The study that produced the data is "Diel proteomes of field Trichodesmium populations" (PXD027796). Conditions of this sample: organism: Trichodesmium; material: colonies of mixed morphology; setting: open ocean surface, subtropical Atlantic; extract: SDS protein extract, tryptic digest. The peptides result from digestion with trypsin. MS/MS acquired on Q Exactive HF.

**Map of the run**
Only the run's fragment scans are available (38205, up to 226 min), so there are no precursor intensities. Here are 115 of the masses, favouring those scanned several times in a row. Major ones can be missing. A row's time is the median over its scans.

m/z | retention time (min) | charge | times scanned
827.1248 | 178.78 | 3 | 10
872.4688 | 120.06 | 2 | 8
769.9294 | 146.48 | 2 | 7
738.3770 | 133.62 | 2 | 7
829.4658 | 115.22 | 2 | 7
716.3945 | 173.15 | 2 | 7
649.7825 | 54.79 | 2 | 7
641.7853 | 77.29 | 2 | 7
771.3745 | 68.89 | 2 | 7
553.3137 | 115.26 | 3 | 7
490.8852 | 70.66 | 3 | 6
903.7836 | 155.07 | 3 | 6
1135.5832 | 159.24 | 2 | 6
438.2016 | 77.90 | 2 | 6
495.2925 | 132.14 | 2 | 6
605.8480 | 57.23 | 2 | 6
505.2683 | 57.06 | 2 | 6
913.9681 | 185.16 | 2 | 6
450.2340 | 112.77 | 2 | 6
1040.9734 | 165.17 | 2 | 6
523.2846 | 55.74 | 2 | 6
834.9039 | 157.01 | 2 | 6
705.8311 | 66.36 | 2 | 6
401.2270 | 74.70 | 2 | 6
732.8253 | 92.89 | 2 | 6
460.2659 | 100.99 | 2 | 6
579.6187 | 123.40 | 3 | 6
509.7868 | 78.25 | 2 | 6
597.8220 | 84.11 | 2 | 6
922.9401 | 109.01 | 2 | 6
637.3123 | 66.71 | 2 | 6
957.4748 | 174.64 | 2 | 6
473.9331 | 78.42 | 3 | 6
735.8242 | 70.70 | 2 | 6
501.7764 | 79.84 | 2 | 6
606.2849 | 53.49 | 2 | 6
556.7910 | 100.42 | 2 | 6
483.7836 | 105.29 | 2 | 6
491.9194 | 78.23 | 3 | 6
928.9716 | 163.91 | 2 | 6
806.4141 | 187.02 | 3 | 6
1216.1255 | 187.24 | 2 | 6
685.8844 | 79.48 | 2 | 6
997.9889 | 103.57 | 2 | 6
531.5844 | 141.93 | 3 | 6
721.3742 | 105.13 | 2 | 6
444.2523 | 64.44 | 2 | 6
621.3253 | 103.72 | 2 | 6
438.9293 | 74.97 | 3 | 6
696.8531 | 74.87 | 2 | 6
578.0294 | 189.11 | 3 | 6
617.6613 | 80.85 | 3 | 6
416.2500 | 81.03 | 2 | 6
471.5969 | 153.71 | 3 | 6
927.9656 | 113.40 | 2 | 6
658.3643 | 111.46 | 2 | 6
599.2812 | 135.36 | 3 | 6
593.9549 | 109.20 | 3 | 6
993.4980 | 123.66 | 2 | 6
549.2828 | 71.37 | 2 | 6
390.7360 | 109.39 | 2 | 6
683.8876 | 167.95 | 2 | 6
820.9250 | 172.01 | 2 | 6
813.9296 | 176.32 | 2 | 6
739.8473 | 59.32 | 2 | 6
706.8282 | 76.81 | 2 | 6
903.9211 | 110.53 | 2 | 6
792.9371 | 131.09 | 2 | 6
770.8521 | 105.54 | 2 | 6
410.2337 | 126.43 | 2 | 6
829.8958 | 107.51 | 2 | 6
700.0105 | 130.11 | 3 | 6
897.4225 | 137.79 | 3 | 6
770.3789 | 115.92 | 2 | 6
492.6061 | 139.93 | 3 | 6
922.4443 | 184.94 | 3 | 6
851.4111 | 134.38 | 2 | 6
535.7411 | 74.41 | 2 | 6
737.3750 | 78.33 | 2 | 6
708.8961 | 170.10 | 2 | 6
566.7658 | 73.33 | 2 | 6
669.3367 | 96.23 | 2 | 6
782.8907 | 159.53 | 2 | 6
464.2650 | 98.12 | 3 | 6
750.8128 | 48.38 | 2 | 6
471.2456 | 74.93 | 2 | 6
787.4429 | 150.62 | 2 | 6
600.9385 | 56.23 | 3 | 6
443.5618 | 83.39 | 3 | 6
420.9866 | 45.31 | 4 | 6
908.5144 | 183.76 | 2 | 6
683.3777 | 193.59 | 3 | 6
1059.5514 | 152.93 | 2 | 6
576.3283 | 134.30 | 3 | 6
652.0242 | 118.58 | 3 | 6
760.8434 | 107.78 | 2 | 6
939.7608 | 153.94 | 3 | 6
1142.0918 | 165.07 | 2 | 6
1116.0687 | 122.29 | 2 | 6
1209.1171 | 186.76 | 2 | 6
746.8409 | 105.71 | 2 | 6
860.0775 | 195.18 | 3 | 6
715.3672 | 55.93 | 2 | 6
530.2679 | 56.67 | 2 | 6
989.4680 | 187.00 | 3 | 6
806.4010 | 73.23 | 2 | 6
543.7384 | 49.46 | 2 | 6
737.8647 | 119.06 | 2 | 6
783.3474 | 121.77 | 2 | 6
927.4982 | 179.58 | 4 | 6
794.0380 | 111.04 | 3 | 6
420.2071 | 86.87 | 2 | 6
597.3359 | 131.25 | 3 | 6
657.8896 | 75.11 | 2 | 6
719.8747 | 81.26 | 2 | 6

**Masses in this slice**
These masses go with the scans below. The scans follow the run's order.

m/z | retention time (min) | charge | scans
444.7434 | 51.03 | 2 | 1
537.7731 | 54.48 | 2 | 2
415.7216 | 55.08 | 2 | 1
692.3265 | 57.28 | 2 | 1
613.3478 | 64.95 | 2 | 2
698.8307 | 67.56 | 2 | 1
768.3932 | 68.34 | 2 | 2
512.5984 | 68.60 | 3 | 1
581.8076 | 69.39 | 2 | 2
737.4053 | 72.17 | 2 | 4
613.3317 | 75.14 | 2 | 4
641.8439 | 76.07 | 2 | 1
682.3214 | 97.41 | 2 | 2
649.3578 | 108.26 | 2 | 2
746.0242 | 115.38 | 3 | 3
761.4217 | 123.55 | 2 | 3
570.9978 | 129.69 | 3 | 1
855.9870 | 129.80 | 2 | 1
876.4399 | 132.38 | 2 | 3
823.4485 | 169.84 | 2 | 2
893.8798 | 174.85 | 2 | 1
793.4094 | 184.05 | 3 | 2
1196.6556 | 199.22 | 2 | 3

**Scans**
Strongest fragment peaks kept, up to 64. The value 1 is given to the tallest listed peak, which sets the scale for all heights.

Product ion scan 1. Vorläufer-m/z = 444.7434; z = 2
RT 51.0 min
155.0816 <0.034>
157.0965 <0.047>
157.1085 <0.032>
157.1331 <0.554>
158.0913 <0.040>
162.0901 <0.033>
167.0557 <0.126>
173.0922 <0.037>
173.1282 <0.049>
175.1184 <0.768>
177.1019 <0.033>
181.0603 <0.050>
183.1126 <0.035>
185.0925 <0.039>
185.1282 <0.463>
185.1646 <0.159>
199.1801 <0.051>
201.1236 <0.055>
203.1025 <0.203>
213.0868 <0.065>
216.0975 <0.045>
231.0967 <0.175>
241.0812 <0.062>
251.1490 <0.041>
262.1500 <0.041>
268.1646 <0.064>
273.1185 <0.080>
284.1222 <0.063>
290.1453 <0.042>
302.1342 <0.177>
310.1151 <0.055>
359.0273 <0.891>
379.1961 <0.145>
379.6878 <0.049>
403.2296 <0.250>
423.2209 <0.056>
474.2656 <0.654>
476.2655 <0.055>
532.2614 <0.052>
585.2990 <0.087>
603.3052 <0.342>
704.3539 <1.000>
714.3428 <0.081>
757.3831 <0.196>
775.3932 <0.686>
Ion assignments: 155.0816 (internal AT-18) | 157.1085 (y1-18) | 157.1331 (a2) | 158.0913 (y1-17) | 173.0922 (internal AT) | 175.1184 (y1) | 185.1282 (b2) | 203.1025 (internal TE-28) | 213.0868 (internal TE-18) | 231.0967 (internal TE) | 268.1646 (b3-18) | 273.1185 (y2-17) | 284.1222 (internal ATE-18) | 290.1453 (y2) | 302.1342 (internal ATE) | 379.1961 (y7-18^2) | 379.6878 (y7-17^2) | 403.2296 (y3) | 474.2656 (y4) | 585.2990 (y5-18) | 603.3052 (y5) | 704.3539 (y6) | 757.3831 (y7-18) | 775.3932 (y7)
Leading candidate: IATEALDR
Confidence in the match: 99%
Alternatives: nothing close

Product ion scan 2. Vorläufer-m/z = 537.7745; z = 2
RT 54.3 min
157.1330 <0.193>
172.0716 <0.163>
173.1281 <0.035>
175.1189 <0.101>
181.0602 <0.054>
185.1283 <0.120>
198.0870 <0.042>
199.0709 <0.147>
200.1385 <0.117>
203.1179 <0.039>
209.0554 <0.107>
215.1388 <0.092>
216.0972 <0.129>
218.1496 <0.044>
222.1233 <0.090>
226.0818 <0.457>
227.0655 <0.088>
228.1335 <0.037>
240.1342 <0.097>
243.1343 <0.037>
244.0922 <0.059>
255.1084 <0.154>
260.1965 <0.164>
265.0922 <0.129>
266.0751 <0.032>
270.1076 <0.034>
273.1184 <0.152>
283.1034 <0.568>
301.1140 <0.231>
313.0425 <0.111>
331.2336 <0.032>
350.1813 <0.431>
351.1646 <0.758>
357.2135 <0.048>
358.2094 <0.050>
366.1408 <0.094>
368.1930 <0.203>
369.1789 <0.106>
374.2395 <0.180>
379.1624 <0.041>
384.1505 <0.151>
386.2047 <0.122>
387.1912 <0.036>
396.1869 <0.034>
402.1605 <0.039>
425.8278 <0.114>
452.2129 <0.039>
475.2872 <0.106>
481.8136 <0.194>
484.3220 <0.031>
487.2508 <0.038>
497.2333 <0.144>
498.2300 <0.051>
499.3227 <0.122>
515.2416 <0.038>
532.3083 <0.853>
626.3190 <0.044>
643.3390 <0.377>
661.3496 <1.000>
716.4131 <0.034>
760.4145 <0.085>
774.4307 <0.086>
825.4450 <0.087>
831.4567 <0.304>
Ion assignments: 172.0716 (internal NG) | 200.1385 (internal NL-28) | 215.1388 (internal IE-28) | 216.0972 (a2) | 226.0818 (b2-18) | 227.0655 (b2-17) | 228.1335 (internal NL) | 243.1343 (internal IE) | 244.0922 (b2) | 260.1965 (y2) | 273.1184 (a3) | 283.1034 (b3-18) | 301.1140 (b3) | 357.2135 (y3-17) | 374.2395 (y3) | 386.2047 (internal GTNL) | 396.1869 (b4-18) | 402.1605 (internal EGTN) | 475.2872 (y4) | 532.3083 (y5) | 643.3390 (y6-18) | 661.3496 (y6) | 774.4307 (y7) | 831.4567 (y8)
Leading candidate: ENGIEGTNLK
Confidence in the match: 99%
Alternatives: nothing close

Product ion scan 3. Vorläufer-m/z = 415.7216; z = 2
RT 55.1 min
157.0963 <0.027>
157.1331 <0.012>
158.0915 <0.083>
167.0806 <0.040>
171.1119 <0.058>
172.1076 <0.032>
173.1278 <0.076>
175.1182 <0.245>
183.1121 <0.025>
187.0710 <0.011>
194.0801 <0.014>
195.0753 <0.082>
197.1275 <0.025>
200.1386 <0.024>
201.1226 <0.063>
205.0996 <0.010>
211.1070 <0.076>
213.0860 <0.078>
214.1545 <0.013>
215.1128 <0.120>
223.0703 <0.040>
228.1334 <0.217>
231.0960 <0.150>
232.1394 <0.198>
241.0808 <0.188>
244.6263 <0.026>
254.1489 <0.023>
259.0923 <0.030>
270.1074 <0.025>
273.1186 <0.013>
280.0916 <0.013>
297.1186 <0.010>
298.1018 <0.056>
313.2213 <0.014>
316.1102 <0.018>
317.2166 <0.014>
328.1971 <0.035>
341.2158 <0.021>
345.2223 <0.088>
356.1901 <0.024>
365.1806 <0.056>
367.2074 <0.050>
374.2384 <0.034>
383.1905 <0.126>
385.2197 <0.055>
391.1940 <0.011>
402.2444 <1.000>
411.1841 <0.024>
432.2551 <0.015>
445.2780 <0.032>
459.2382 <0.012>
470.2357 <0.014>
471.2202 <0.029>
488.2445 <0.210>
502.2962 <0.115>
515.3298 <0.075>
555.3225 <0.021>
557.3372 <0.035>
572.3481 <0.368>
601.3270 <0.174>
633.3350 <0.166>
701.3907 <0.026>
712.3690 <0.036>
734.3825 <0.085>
Ion assignments: 158.0915 (y1-17) | 171.1119 (internal GI) | 175.1182 (y1) | 187.0710 (internal EG) | 215.1128 (y2-17) | 228.1334 (internal GIG) | 231.0960 (a2) | 232.1394 (y2) | 241.0808 (b2-18) | 259.0923 (b2) | 298.1018 (b3-18) | 316.1102 (b3) | 328.1971 (y3-17) | 341.2158 (internal GIGI) | 345.2223 (y3) | 385.2197 (y4-17) | 402.2444 (y4) | 411.1841 (b4-18) | 515.3298 (y5) | 555.3225 (y6-17) | 572.3481 (y6) | 701.3907 (y7)
Leading candidate: EEGIGIGR
Confidence in the match: 99%
Alternatives: nothing close

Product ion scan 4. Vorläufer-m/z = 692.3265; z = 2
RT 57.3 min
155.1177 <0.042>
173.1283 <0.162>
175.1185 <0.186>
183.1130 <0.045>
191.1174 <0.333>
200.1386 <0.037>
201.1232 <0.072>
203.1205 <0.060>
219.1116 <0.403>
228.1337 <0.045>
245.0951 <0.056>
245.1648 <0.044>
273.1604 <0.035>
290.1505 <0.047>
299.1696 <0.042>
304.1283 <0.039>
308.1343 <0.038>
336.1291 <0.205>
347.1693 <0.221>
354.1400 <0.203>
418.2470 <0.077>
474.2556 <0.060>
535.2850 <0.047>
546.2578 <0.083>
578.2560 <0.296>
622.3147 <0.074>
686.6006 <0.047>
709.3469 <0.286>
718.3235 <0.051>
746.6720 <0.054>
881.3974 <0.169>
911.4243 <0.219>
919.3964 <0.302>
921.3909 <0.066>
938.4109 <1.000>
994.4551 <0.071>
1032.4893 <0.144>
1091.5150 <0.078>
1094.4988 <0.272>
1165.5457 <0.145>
Ion assignments: 175.1185 (y1) | 191.1174 (a2) | 219.1116 (b2) | 228.1337 (internal AGV) | 290.1505 (b3) | 347.1693 (b4) | 535.2850 (y5) | 622.3147 (y6) | 709.3469 (y7) | 881.3974 (y9) | 921.3909 (y10-17) | 938.4109 (y10) | 1094.4988 (y12) | 1165.5457 (y13)
Leading candidate: AFAGVGGDSSGTTTR
Confidence in the match: 99%
Alternatives: nothing close

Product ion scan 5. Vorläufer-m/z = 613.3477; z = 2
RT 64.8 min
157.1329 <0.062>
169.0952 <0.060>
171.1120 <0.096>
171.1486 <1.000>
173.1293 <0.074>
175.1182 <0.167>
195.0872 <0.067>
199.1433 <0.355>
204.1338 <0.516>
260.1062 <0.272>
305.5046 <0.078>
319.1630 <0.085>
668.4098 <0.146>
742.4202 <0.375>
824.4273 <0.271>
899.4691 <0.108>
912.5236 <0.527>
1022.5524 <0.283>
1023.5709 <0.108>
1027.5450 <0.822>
Ion assignments: 171.1120 (internal GL) | 171.1486 (a2) | 199.1433 (b2) | 204.1338 (y2) | 319.1630 (y3) | 742.4202 (y7) | 912.5236 (y9) | 1022.5524 (b10) | 1027.5450 (y10)
Leading candidate: VVDGLGRPIDGK
Confidence in the match: 90%
Alternatives: nothing close

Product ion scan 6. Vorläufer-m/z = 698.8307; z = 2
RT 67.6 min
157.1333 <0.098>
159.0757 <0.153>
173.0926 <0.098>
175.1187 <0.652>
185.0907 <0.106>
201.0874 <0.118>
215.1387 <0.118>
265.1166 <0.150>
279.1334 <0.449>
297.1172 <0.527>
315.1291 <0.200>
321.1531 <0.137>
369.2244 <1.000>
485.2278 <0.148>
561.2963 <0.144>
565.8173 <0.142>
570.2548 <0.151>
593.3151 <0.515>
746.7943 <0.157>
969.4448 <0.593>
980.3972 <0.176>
Ion assignments: 173.0926 (a2) | 175.1187 (y1) | 201.0874 (b2) | 297.1172 (b3-18) | 315.1291 (b3) | 369.2244 (y3) | 485.2278 (y8^2) | 593.3151 (y5) | 969.4448 (y8)
Leading candidate: EANINFDSHPPR
Confidence in the match: 98%
Alternatives: nothing close

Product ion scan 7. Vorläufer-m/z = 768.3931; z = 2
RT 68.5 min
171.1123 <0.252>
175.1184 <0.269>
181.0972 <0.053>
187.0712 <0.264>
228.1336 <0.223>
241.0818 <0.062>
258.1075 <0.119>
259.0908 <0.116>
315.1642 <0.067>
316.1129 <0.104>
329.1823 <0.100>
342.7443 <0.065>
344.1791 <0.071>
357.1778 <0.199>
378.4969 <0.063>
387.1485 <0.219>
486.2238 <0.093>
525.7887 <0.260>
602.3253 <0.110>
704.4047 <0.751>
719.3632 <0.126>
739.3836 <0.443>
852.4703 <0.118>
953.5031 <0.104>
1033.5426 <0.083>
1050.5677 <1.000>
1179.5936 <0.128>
Ion assignments: 171.1123 (b2) | 175.1184 (y1) | 187.0712 (internal GE) | 228.1336 (b3) | 241.0818 (internal EE-18) | 258.1075 (internal AGE) | 259.0908 (internal EE) | 316.1129 (internal GEE) | 329.1823 (a4) | 357.1778 (b4) | 387.1485 (internal AGEE) | 486.2238 (b5) | 525.7887 (y9^2) | 602.3253 (y5) | 739.3836 (y6) | 852.4703 (y7) | 953.5031 (y8) | 1033.5426 (y9-17) | 1050.5677 (y9)
Leading candidate: VAGEEPTIHNAIER
Confidence in the match: 99%
Alternatives: nothing close

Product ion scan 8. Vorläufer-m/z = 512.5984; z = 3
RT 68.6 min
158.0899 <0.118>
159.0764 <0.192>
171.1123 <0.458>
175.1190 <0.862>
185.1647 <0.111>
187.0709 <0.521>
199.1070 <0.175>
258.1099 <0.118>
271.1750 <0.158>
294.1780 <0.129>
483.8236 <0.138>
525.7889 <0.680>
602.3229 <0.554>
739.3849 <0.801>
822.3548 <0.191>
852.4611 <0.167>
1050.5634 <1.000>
The same neutral mass as scan 7, at another charge and at about the same time. Shared peaks include that scan's b2, y1, y5, y6, y7, y9 and y9^2.
Ion assignments: 158.0899 (y1-17) | 159.0764 (internal GE-28) | 171.1123 (b2) | 175.1190 (y1) | 187.0709 (internal GE) | 199.1070 (internal PT) | 258.1099 (internal AGE) | 525.7889 (y9^2) | 602.3229 (y5) | 739.3849 (y6) | 852.4611 (y7) | 1050.5634 (y9)
Leading candidate: VAGEEPTIHNAIER
Confidence in the match: 90%
Alternatives: nothing close

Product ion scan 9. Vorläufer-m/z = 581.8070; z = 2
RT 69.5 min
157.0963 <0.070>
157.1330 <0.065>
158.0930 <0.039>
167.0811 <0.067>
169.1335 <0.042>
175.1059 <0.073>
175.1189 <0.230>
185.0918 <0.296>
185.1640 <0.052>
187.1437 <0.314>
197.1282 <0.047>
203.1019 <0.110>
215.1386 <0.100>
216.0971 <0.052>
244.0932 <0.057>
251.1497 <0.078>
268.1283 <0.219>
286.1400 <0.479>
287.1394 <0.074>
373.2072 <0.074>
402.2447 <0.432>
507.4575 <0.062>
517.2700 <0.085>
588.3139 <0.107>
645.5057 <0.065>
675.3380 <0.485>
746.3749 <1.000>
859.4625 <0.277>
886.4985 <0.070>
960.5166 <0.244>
Ion assignments: 158.0930 (y1-17) | 175.1059 (a2) | 175.1189 (y1) | 185.0918 (b2-18) | 187.1437 (internal TI-28) | 197.1282 (internal TI-18) | 203.1019 (b2) | 215.1386 (internal TI) | 286.1400 (b3-18) | 373.2072 (internal TIAS) | 402.2447 (y4) | 517.2700 (y5) | 588.3139 (y6) | 675.3380 (y7) | 746.3749 (y8) | 859.4625 (y9) | 960.5166 (y10)
Leading candidate: TTTIASADLGGR
Confidence in the match: 99%
Alternatives: nothing close

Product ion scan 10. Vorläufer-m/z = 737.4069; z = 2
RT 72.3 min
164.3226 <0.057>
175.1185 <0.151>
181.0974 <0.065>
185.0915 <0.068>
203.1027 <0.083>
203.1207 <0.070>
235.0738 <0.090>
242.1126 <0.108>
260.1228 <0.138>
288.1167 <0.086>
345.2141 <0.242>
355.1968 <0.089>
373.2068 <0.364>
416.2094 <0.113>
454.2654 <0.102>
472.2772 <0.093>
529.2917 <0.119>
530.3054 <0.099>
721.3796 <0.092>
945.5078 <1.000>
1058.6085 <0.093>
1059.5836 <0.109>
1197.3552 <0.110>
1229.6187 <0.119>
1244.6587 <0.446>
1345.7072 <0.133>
Ion assignments: 288.1167 (internal TGQ[+0.9840]) | 416.2094 (b4) | 529.2917 (b5) | 530.3054 (internal PYLR) | 945.5078 (y8) | 1058.6085 (b9) | 1244.6587 (y11) | 1345.7072 (y12)
Leading candidate: KTGQ[+0.9840]LPYLRPDGK
Confidence in the match: 75%
Alternatives: nothing close

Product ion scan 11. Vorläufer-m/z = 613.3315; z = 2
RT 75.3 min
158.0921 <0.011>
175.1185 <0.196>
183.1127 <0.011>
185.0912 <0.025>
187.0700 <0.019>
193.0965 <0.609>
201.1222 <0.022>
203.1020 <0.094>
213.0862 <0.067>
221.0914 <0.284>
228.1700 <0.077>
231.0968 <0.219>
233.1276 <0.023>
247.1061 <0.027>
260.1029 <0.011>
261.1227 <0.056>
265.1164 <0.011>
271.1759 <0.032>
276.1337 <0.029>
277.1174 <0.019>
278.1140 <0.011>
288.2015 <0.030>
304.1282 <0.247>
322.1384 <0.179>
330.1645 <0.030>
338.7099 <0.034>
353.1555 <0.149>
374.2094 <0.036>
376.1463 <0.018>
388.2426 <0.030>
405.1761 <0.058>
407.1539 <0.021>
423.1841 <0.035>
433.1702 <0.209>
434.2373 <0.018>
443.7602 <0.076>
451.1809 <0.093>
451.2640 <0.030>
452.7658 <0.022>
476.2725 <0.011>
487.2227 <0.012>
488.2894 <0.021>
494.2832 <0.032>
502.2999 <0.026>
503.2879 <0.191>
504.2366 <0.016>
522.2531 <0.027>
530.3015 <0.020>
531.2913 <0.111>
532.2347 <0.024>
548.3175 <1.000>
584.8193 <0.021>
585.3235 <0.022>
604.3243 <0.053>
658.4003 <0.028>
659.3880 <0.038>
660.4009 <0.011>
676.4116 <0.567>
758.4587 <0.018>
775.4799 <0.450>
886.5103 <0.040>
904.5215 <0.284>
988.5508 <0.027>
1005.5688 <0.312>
Ion assignments: 158.0921 (y1-17) | 175.1185 (y1) | 193.0965 (a2) | 203.1020 (internal TE-28) | 213.0862 (internal TE-18) | 221.0914 (b2) | 228.1700 (internal VK) | 231.0968 (internal TE) | 233.1276 (internal PY-28) | 247.1061 (internal YT-18) | 261.1227 (internal PY) | 265.1164 (internal YT) | 271.1759 (y2-17) | 288.2015 (y2) | 304.1282 (b3-18) | 322.1384 (b3) | 330.1645 (internal TEV) | 338.7099 (y5^2) | 388.2426 (y6^2) | 423.1841 (a4) | 433.1702 (b4-18) | 434.2373 (y3-17) | 443.7602 (y7-18^2) | 451.1809 (b4) | 451.2640 (y3) | 452.7658 (y7^2) | 494.2832 (y8-18^2) | 502.2999 (internal KPYL) | 503.2879 (y8^2) | 531.2913 (y4-17) | 532.2347 (b5-18) | 548.3175 (y4) | 584.8193 (y9^2) | 585.3235 (y9^2 iso1) | 604.3243 (precursor-18^2) | 659.3880 (y5-17) | 676.4116 (y5) | 758.4587 (y6-17) | 775.4799 (y6) | 886.5103 (y7-18) | 904.5215 (y7) | 988.5508 (y8-17) | 1005.5688 (y8)
Leading candidate: GYTEVKPYLR
Confidence in the match: 99%
Alternatives: nothing close

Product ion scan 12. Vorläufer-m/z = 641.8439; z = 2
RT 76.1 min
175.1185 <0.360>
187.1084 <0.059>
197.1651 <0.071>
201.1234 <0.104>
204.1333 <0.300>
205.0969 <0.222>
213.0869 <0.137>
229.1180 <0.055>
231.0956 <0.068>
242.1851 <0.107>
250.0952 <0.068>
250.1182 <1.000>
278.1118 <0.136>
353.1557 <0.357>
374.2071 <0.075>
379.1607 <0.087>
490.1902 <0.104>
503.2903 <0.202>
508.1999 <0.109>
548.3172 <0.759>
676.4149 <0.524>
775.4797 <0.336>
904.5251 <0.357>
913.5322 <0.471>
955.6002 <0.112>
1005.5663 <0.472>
Relative to scan 11, the neutral mass is about 57.02 Da heavier. Shared peaks include that scan's y1, y4, y5, y6, y7, y8 and y8^2. Shifted by that mass: scan 11's b2 to 278.1118, b3 to 379.1607, b4 to 508.1999.
Ion assignments: 175.1185 (y1) | 201.1234 (internal EV-28) | 213.0869 (internal TE-18) | 229.1180 (internal EV) | 231.0956 (internal TE) | 250.1182 (a2) | 278.1118 (b2) | 374.2071 (internal PYL) | 379.1607 (b3) | 490.1902 (b4-18) | 503.2903 (y8^2) | 508.1999 (b4) | 548.3172 (y4) | 676.4149 (y5) | 775.4797 (y6) | 904.5251 (y7) | 1005.5663 (y8)
Leading candidate: [+57.0215]-GYTEVKPYLR
Confidence in the match: 70%
Alternatives: nothing close

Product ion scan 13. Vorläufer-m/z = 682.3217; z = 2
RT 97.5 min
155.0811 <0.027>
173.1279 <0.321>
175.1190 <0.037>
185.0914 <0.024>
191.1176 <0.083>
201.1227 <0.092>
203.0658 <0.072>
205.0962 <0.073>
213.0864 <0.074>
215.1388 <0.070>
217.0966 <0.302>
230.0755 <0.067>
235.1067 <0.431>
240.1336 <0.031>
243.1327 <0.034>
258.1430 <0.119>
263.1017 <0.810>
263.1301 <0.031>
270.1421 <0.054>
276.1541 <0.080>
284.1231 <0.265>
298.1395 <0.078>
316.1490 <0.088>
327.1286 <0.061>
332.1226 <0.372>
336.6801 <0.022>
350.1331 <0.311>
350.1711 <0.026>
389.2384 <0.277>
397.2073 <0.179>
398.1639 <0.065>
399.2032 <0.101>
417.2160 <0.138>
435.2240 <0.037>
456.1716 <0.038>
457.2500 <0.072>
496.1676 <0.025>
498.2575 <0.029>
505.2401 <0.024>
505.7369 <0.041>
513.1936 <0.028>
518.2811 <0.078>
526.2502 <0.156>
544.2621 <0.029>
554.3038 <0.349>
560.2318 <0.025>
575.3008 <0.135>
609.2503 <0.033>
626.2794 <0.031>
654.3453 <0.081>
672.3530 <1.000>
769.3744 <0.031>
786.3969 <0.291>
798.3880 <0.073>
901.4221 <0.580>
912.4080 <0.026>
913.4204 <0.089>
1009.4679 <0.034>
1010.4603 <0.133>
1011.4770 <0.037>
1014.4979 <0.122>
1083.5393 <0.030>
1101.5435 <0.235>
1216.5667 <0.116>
Ion assignments: 155.0811 (internal PG) | 173.1279 (internal SI-28) | 201.1227 (internal SI) | 203.0658 (internal DS) | 215.1388 (internal EL-28) | 230.0755 (internal DN) | 235.1067 (a2) | 243.1327 (internal EL) | 258.1430 (y2-18) | 263.1017 (b2) | 276.1541 (y2) | 284.1231 (internal PGE) | 298.1395 (internal DSI-18) | 316.1490 (internal DSI) | 327.1286 (internal DNP) | 332.1226 (b3-18) | 336.6801 (y6^2) | 350.1331 (b3) | 389.2384 (y3) | 397.2073 (internal PGEL) | 398.1639 (internal NPGE) | 518.2811 (y4) | 526.2502 (internal PGELE) | 560.2318 (b5-18) | 575.3008 (y5) | 654.3453 (y6-18) | 672.3530 (y6) | 769.3744 (y7-17) | 786.3969 (y7) | 901.4221 (y8) | 1014.4979 (y9) | 1101.5435 (y10) | 1216.5667 (y11)
Leading candidate: FDSIDNPGELEK
Confidence in the match: 99%
Alternatives: nothing close

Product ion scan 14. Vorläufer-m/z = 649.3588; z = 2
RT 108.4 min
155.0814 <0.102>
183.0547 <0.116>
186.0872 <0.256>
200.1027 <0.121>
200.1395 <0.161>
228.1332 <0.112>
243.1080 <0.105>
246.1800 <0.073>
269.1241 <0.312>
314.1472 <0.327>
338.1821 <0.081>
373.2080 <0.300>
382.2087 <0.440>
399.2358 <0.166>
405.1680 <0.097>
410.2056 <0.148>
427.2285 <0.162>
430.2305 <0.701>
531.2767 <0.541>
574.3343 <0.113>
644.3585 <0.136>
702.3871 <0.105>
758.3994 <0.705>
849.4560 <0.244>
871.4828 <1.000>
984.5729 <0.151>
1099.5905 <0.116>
Ion assignments: 155.0814 (internal GP) | 186.0872 (internal AN) | 200.1027 (b3) | 200.1395 (internal NI-28) | 228.1332 (internal NI) | 243.1080 (internal GAN) | 314.1472 (b4) | 373.2080 (y3) | 399.2358 (a5) | 410.2056 (b5-17) | 427.2285 (b5) | 430.2305 (y4) | 531.2767 (y5) | 644.3585 (y6) | 758.3994 (y7) | 871.4828 (y8) | 984.5729 (y9)
Leading candidate: AGANIINLTGPEK
Confidence in the match: 99%
Alternatives: nothing close

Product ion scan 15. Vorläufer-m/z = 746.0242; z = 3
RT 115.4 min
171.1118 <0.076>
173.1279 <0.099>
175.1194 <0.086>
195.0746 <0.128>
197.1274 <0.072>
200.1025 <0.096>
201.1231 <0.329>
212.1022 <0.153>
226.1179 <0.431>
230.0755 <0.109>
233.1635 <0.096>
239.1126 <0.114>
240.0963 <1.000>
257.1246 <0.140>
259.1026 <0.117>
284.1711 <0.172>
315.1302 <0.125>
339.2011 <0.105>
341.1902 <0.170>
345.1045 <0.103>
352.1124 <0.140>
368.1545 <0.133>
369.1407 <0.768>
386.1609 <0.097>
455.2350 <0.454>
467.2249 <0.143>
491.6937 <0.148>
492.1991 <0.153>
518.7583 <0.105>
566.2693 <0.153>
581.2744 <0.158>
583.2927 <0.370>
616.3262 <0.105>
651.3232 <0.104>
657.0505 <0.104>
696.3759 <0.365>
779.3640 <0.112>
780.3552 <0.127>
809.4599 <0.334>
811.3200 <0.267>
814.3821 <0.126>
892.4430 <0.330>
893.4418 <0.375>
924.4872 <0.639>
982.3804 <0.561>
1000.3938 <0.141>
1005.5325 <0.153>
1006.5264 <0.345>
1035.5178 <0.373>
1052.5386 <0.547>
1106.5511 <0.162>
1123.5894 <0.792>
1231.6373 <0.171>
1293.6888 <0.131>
Ion assignments: none made
Leading candidate: unassigned

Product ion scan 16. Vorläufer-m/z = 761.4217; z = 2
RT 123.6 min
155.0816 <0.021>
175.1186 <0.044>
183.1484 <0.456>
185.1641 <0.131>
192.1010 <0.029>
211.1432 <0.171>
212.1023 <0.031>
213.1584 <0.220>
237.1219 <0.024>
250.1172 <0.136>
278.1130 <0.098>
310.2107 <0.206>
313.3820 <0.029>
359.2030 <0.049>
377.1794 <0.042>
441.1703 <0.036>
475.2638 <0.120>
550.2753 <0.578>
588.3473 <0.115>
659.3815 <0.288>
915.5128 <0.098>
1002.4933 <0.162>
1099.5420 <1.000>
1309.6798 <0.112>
Ion assignments: 155.0816 (internal PG) | 175.1186 (y1) | 183.1484 (internal LP-28) | 185.1641 (a2) | 211.1432 (internal LP) | 212.1023 (internal PGG) | 213.1584 (b2) | 310.2107 (b3) | 441.1703 (internal PGGND) | 475.2638 (y4) | 550.2753 (y11^2) | 588.3473 (y5) | 659.3815 (y6) | 1002.4933 (y10) | 1099.5420 (y11) | 1309.6798 (y13)
Leading candidate: VLPIPGGNDAISNVR
Confidence in the match: 99%
Alternatives: nothing close

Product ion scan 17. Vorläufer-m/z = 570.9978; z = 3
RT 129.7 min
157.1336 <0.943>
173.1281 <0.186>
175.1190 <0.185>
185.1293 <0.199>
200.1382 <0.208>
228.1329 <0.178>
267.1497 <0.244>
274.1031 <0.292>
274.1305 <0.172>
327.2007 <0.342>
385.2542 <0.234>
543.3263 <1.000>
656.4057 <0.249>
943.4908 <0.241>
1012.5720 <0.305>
Ion assignments: 157.1336 (a2) | 175.1190 (y1) | 185.1293 (b2) | 274.1031 (internal SEG) | 385.2542 (y3) | 543.3263 (y5) | 656.4057 (y6) | 1012.5720 (y9)
Leading candidate: AISEGLKQDLLGTPIR
Confidence in the match: 90%
Alternatives: nothing close

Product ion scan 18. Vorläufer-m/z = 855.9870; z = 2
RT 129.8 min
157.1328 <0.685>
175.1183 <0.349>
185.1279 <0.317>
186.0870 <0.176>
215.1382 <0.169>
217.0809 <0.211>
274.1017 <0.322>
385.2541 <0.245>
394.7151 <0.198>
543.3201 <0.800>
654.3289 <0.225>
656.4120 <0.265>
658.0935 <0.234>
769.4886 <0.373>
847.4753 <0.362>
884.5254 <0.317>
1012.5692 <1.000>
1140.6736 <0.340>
The same neutral mass as scan 17, at another charge and at about the same time. Recurring here: that scan's b2, y1, y3, y5, y6 and y9.
Ion assignments: 157.1328 (a2) | 175.1183 (y1) | 185.1279 (b2) | 217.0809 (internal SE) | 274.1017 (internal SEG) | 385.2541 (y3) | 543.3201 (y5) | 656.4120 (y6) | 769.4886 (y7) | 847.4753 (precursor-17^2) | 884.5254 (y8) | 1012.5692 (y9) | 1140.6736 (y10)
Leading candidate: AISEGLKQDLLGTPIR
Confidence in the match: 99%
Alternatives: nothing close

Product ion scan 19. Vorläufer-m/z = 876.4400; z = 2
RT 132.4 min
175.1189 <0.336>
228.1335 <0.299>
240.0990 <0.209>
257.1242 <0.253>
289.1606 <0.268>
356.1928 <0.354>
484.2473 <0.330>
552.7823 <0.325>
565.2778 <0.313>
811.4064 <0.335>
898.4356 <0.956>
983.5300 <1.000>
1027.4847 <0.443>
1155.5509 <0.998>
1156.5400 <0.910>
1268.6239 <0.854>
Ion assignments: 175.1189 (y1) | 228.1335 (b2) | 257.1242 (internal QQ) | 289.1606 (y2) | 356.1928 (b3) | 484.2473 (b4) | 565.2778 (y4) | 811.4064 (y6) | 898.4356 (y7) | 1027.4847 (y8) | 1155.5509 (y9) | 1268.6239 (y10)
Leading candidate: INQQIQESFVFENR
Confidence in the match: 99%
Alternatives: nothing close

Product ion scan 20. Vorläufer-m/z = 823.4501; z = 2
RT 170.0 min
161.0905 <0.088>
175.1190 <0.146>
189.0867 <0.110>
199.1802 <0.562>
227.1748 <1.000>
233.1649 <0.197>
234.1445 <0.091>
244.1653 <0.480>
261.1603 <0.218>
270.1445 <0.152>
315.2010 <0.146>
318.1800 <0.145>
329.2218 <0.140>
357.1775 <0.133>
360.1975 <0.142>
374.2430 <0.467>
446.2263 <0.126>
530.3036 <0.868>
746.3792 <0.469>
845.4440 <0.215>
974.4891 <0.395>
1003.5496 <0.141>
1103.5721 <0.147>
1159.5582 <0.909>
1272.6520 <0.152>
Ion assignments: 175.1190 (y1) | 199.1802 (a2) | 227.1748 (b2) | 233.1649 (internal IF-28) | 261.1603 (internal IF) | 318.1800 (internal FLG) | 357.1775 (internal QEV) | 360.1975 (y3) | 374.2430 (b3) | 530.3036 (y5) | 746.3792 (y7) | 845.4440 (y8) | 974.4891 (y9) | 1159.5582 (y11) | 1272.6520 (y12)
Leading candidate: IIFLGQEVTDGLANR
Confidence in the match: 99%
Alternatives: nothing close

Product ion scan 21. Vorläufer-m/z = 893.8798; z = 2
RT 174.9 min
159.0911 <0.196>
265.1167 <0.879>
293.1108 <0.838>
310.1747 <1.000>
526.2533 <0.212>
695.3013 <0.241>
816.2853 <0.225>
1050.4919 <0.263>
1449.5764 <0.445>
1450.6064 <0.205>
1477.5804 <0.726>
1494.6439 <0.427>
Ion assignments: 159.0911 (Imm-W) | 265.1167 (a2) | 293.1108 (b2) | 310.1747 (y2) | 695.3013 (y5) | 1050.4919 (y8) | 1477.5804 (b11) | 1494.6439 (y11)
Leading candidate: YEEEWNQLFSEYK plus a sodium ion in place of a proton (+21.982 Da), site not determined
Confidence in the match: 40%
Alternatives: nothing close

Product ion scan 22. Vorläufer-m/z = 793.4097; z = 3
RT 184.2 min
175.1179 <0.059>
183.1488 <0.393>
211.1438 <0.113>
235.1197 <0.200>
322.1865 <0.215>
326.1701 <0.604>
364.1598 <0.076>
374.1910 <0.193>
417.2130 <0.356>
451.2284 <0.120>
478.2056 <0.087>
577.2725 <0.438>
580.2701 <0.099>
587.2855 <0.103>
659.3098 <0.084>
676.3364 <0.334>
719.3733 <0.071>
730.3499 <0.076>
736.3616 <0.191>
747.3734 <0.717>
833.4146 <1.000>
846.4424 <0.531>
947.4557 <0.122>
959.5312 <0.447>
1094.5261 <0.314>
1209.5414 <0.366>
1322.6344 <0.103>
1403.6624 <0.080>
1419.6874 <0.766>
Ion assignments: 175.1179 (y1) | 183.1488 (internal LP-28) | 211.1438 (internal LP) | 235.1197 (b2) | 322.1865 (y2) | 326.1701 (internal PID) | 374.1910 (b7^2) | 417.2130 (y7^2) | 451.2284 (y3) | 577.2725 (b5) | 580.2701 (y4) | 659.3098 (b6-17) | 676.3364 (b6) | 730.3499 (b7-17) | 736.3616 (y6) | 747.3734 (b7) | 833.4146 (y7) | 846.4424 (b8) | 947.4557 (y8) | 959.5312 (b9) | 1094.5261 (y9) | 1209.5414 (y10) | 1322.6344 (y11) | 1419.6874 (y12)
Leading candidate: PHDNIVAVLPIDFNPGVEEFR
Confidence in the match: 75%
Alternatives: PHENVVAVLPIDFNPGVEEFR (10%)
Another sequence also explains some of the peaks.

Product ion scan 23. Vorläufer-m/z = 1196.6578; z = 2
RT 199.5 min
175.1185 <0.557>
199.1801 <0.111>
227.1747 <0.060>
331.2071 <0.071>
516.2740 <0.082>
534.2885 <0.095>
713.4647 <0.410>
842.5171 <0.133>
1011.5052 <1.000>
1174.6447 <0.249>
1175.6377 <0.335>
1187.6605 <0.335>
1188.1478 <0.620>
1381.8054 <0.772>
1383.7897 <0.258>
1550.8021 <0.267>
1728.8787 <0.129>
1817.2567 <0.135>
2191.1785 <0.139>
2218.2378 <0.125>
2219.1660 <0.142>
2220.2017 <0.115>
Ion assignments: 175.1185 (y1) | 331.2071 (y3) | 516.2740 (b5-18) | 534.2885 (b5) | 713.4647 (y7) | 842.5171 (y8) | 1011.5052 (b10) | 1187.6605 (precursor-18^2) | 1188.1478 (precursor-17^2) | 1381.8054 (y13) | 1550.8021 (b15)
Leading candidate: LVTYGIVAGDVTPIEEIGLVGVR + a sodium ion in place of a proton (+21.982 Da) (site open)
Confidence in the match: 40%
Alternatives: nothing close

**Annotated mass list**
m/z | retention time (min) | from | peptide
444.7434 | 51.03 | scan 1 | IATEALDR
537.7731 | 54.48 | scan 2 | ENGIEGTNLK
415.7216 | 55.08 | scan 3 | EEGIGIGR
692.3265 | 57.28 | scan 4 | AFAGVGGDSSGTTTR
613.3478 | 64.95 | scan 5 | VVDGLGRPIDGK
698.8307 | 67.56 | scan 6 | EANINFDSHPPR
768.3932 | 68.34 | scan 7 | VAGEEPTIHNAIER
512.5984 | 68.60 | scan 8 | VAGEEPTIHNAIER
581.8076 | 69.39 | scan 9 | TTTIASADLGGR
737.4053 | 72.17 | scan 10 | KTGQ[+0.9840]LPYLRPDGK (uncertain)
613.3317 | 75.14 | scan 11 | GYTEVKPYLR
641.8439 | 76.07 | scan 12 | [+57.0215]-GYTEVKPYLR (uncertain)
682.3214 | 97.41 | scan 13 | FDSIDNPGELEK
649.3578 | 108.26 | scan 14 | AGANIINLTGPEK
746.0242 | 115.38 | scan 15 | unknown
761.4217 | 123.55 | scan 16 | VLPIPGGNDAISNVR
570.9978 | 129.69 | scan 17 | AISEGLKQDLLGTPIR
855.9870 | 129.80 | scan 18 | AISEGLKQDLLGTPIR
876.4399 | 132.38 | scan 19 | INQQIQESFVFENR
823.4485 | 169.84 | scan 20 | IIFLGQEVTDGLANR
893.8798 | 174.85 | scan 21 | YEEEWNQLFSEYK + a sodium ion in place of a proton (+21.982 Da) (site open) (only a guess)
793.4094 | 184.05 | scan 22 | PHDNIVAVLPIDFNPGVEEFR (uncertain)
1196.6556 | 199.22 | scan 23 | LVTYGIVAGDVTPIEEIGLVGVR + a sodium ion in place of a proton (+21.982 Da) (site open) (only a guess)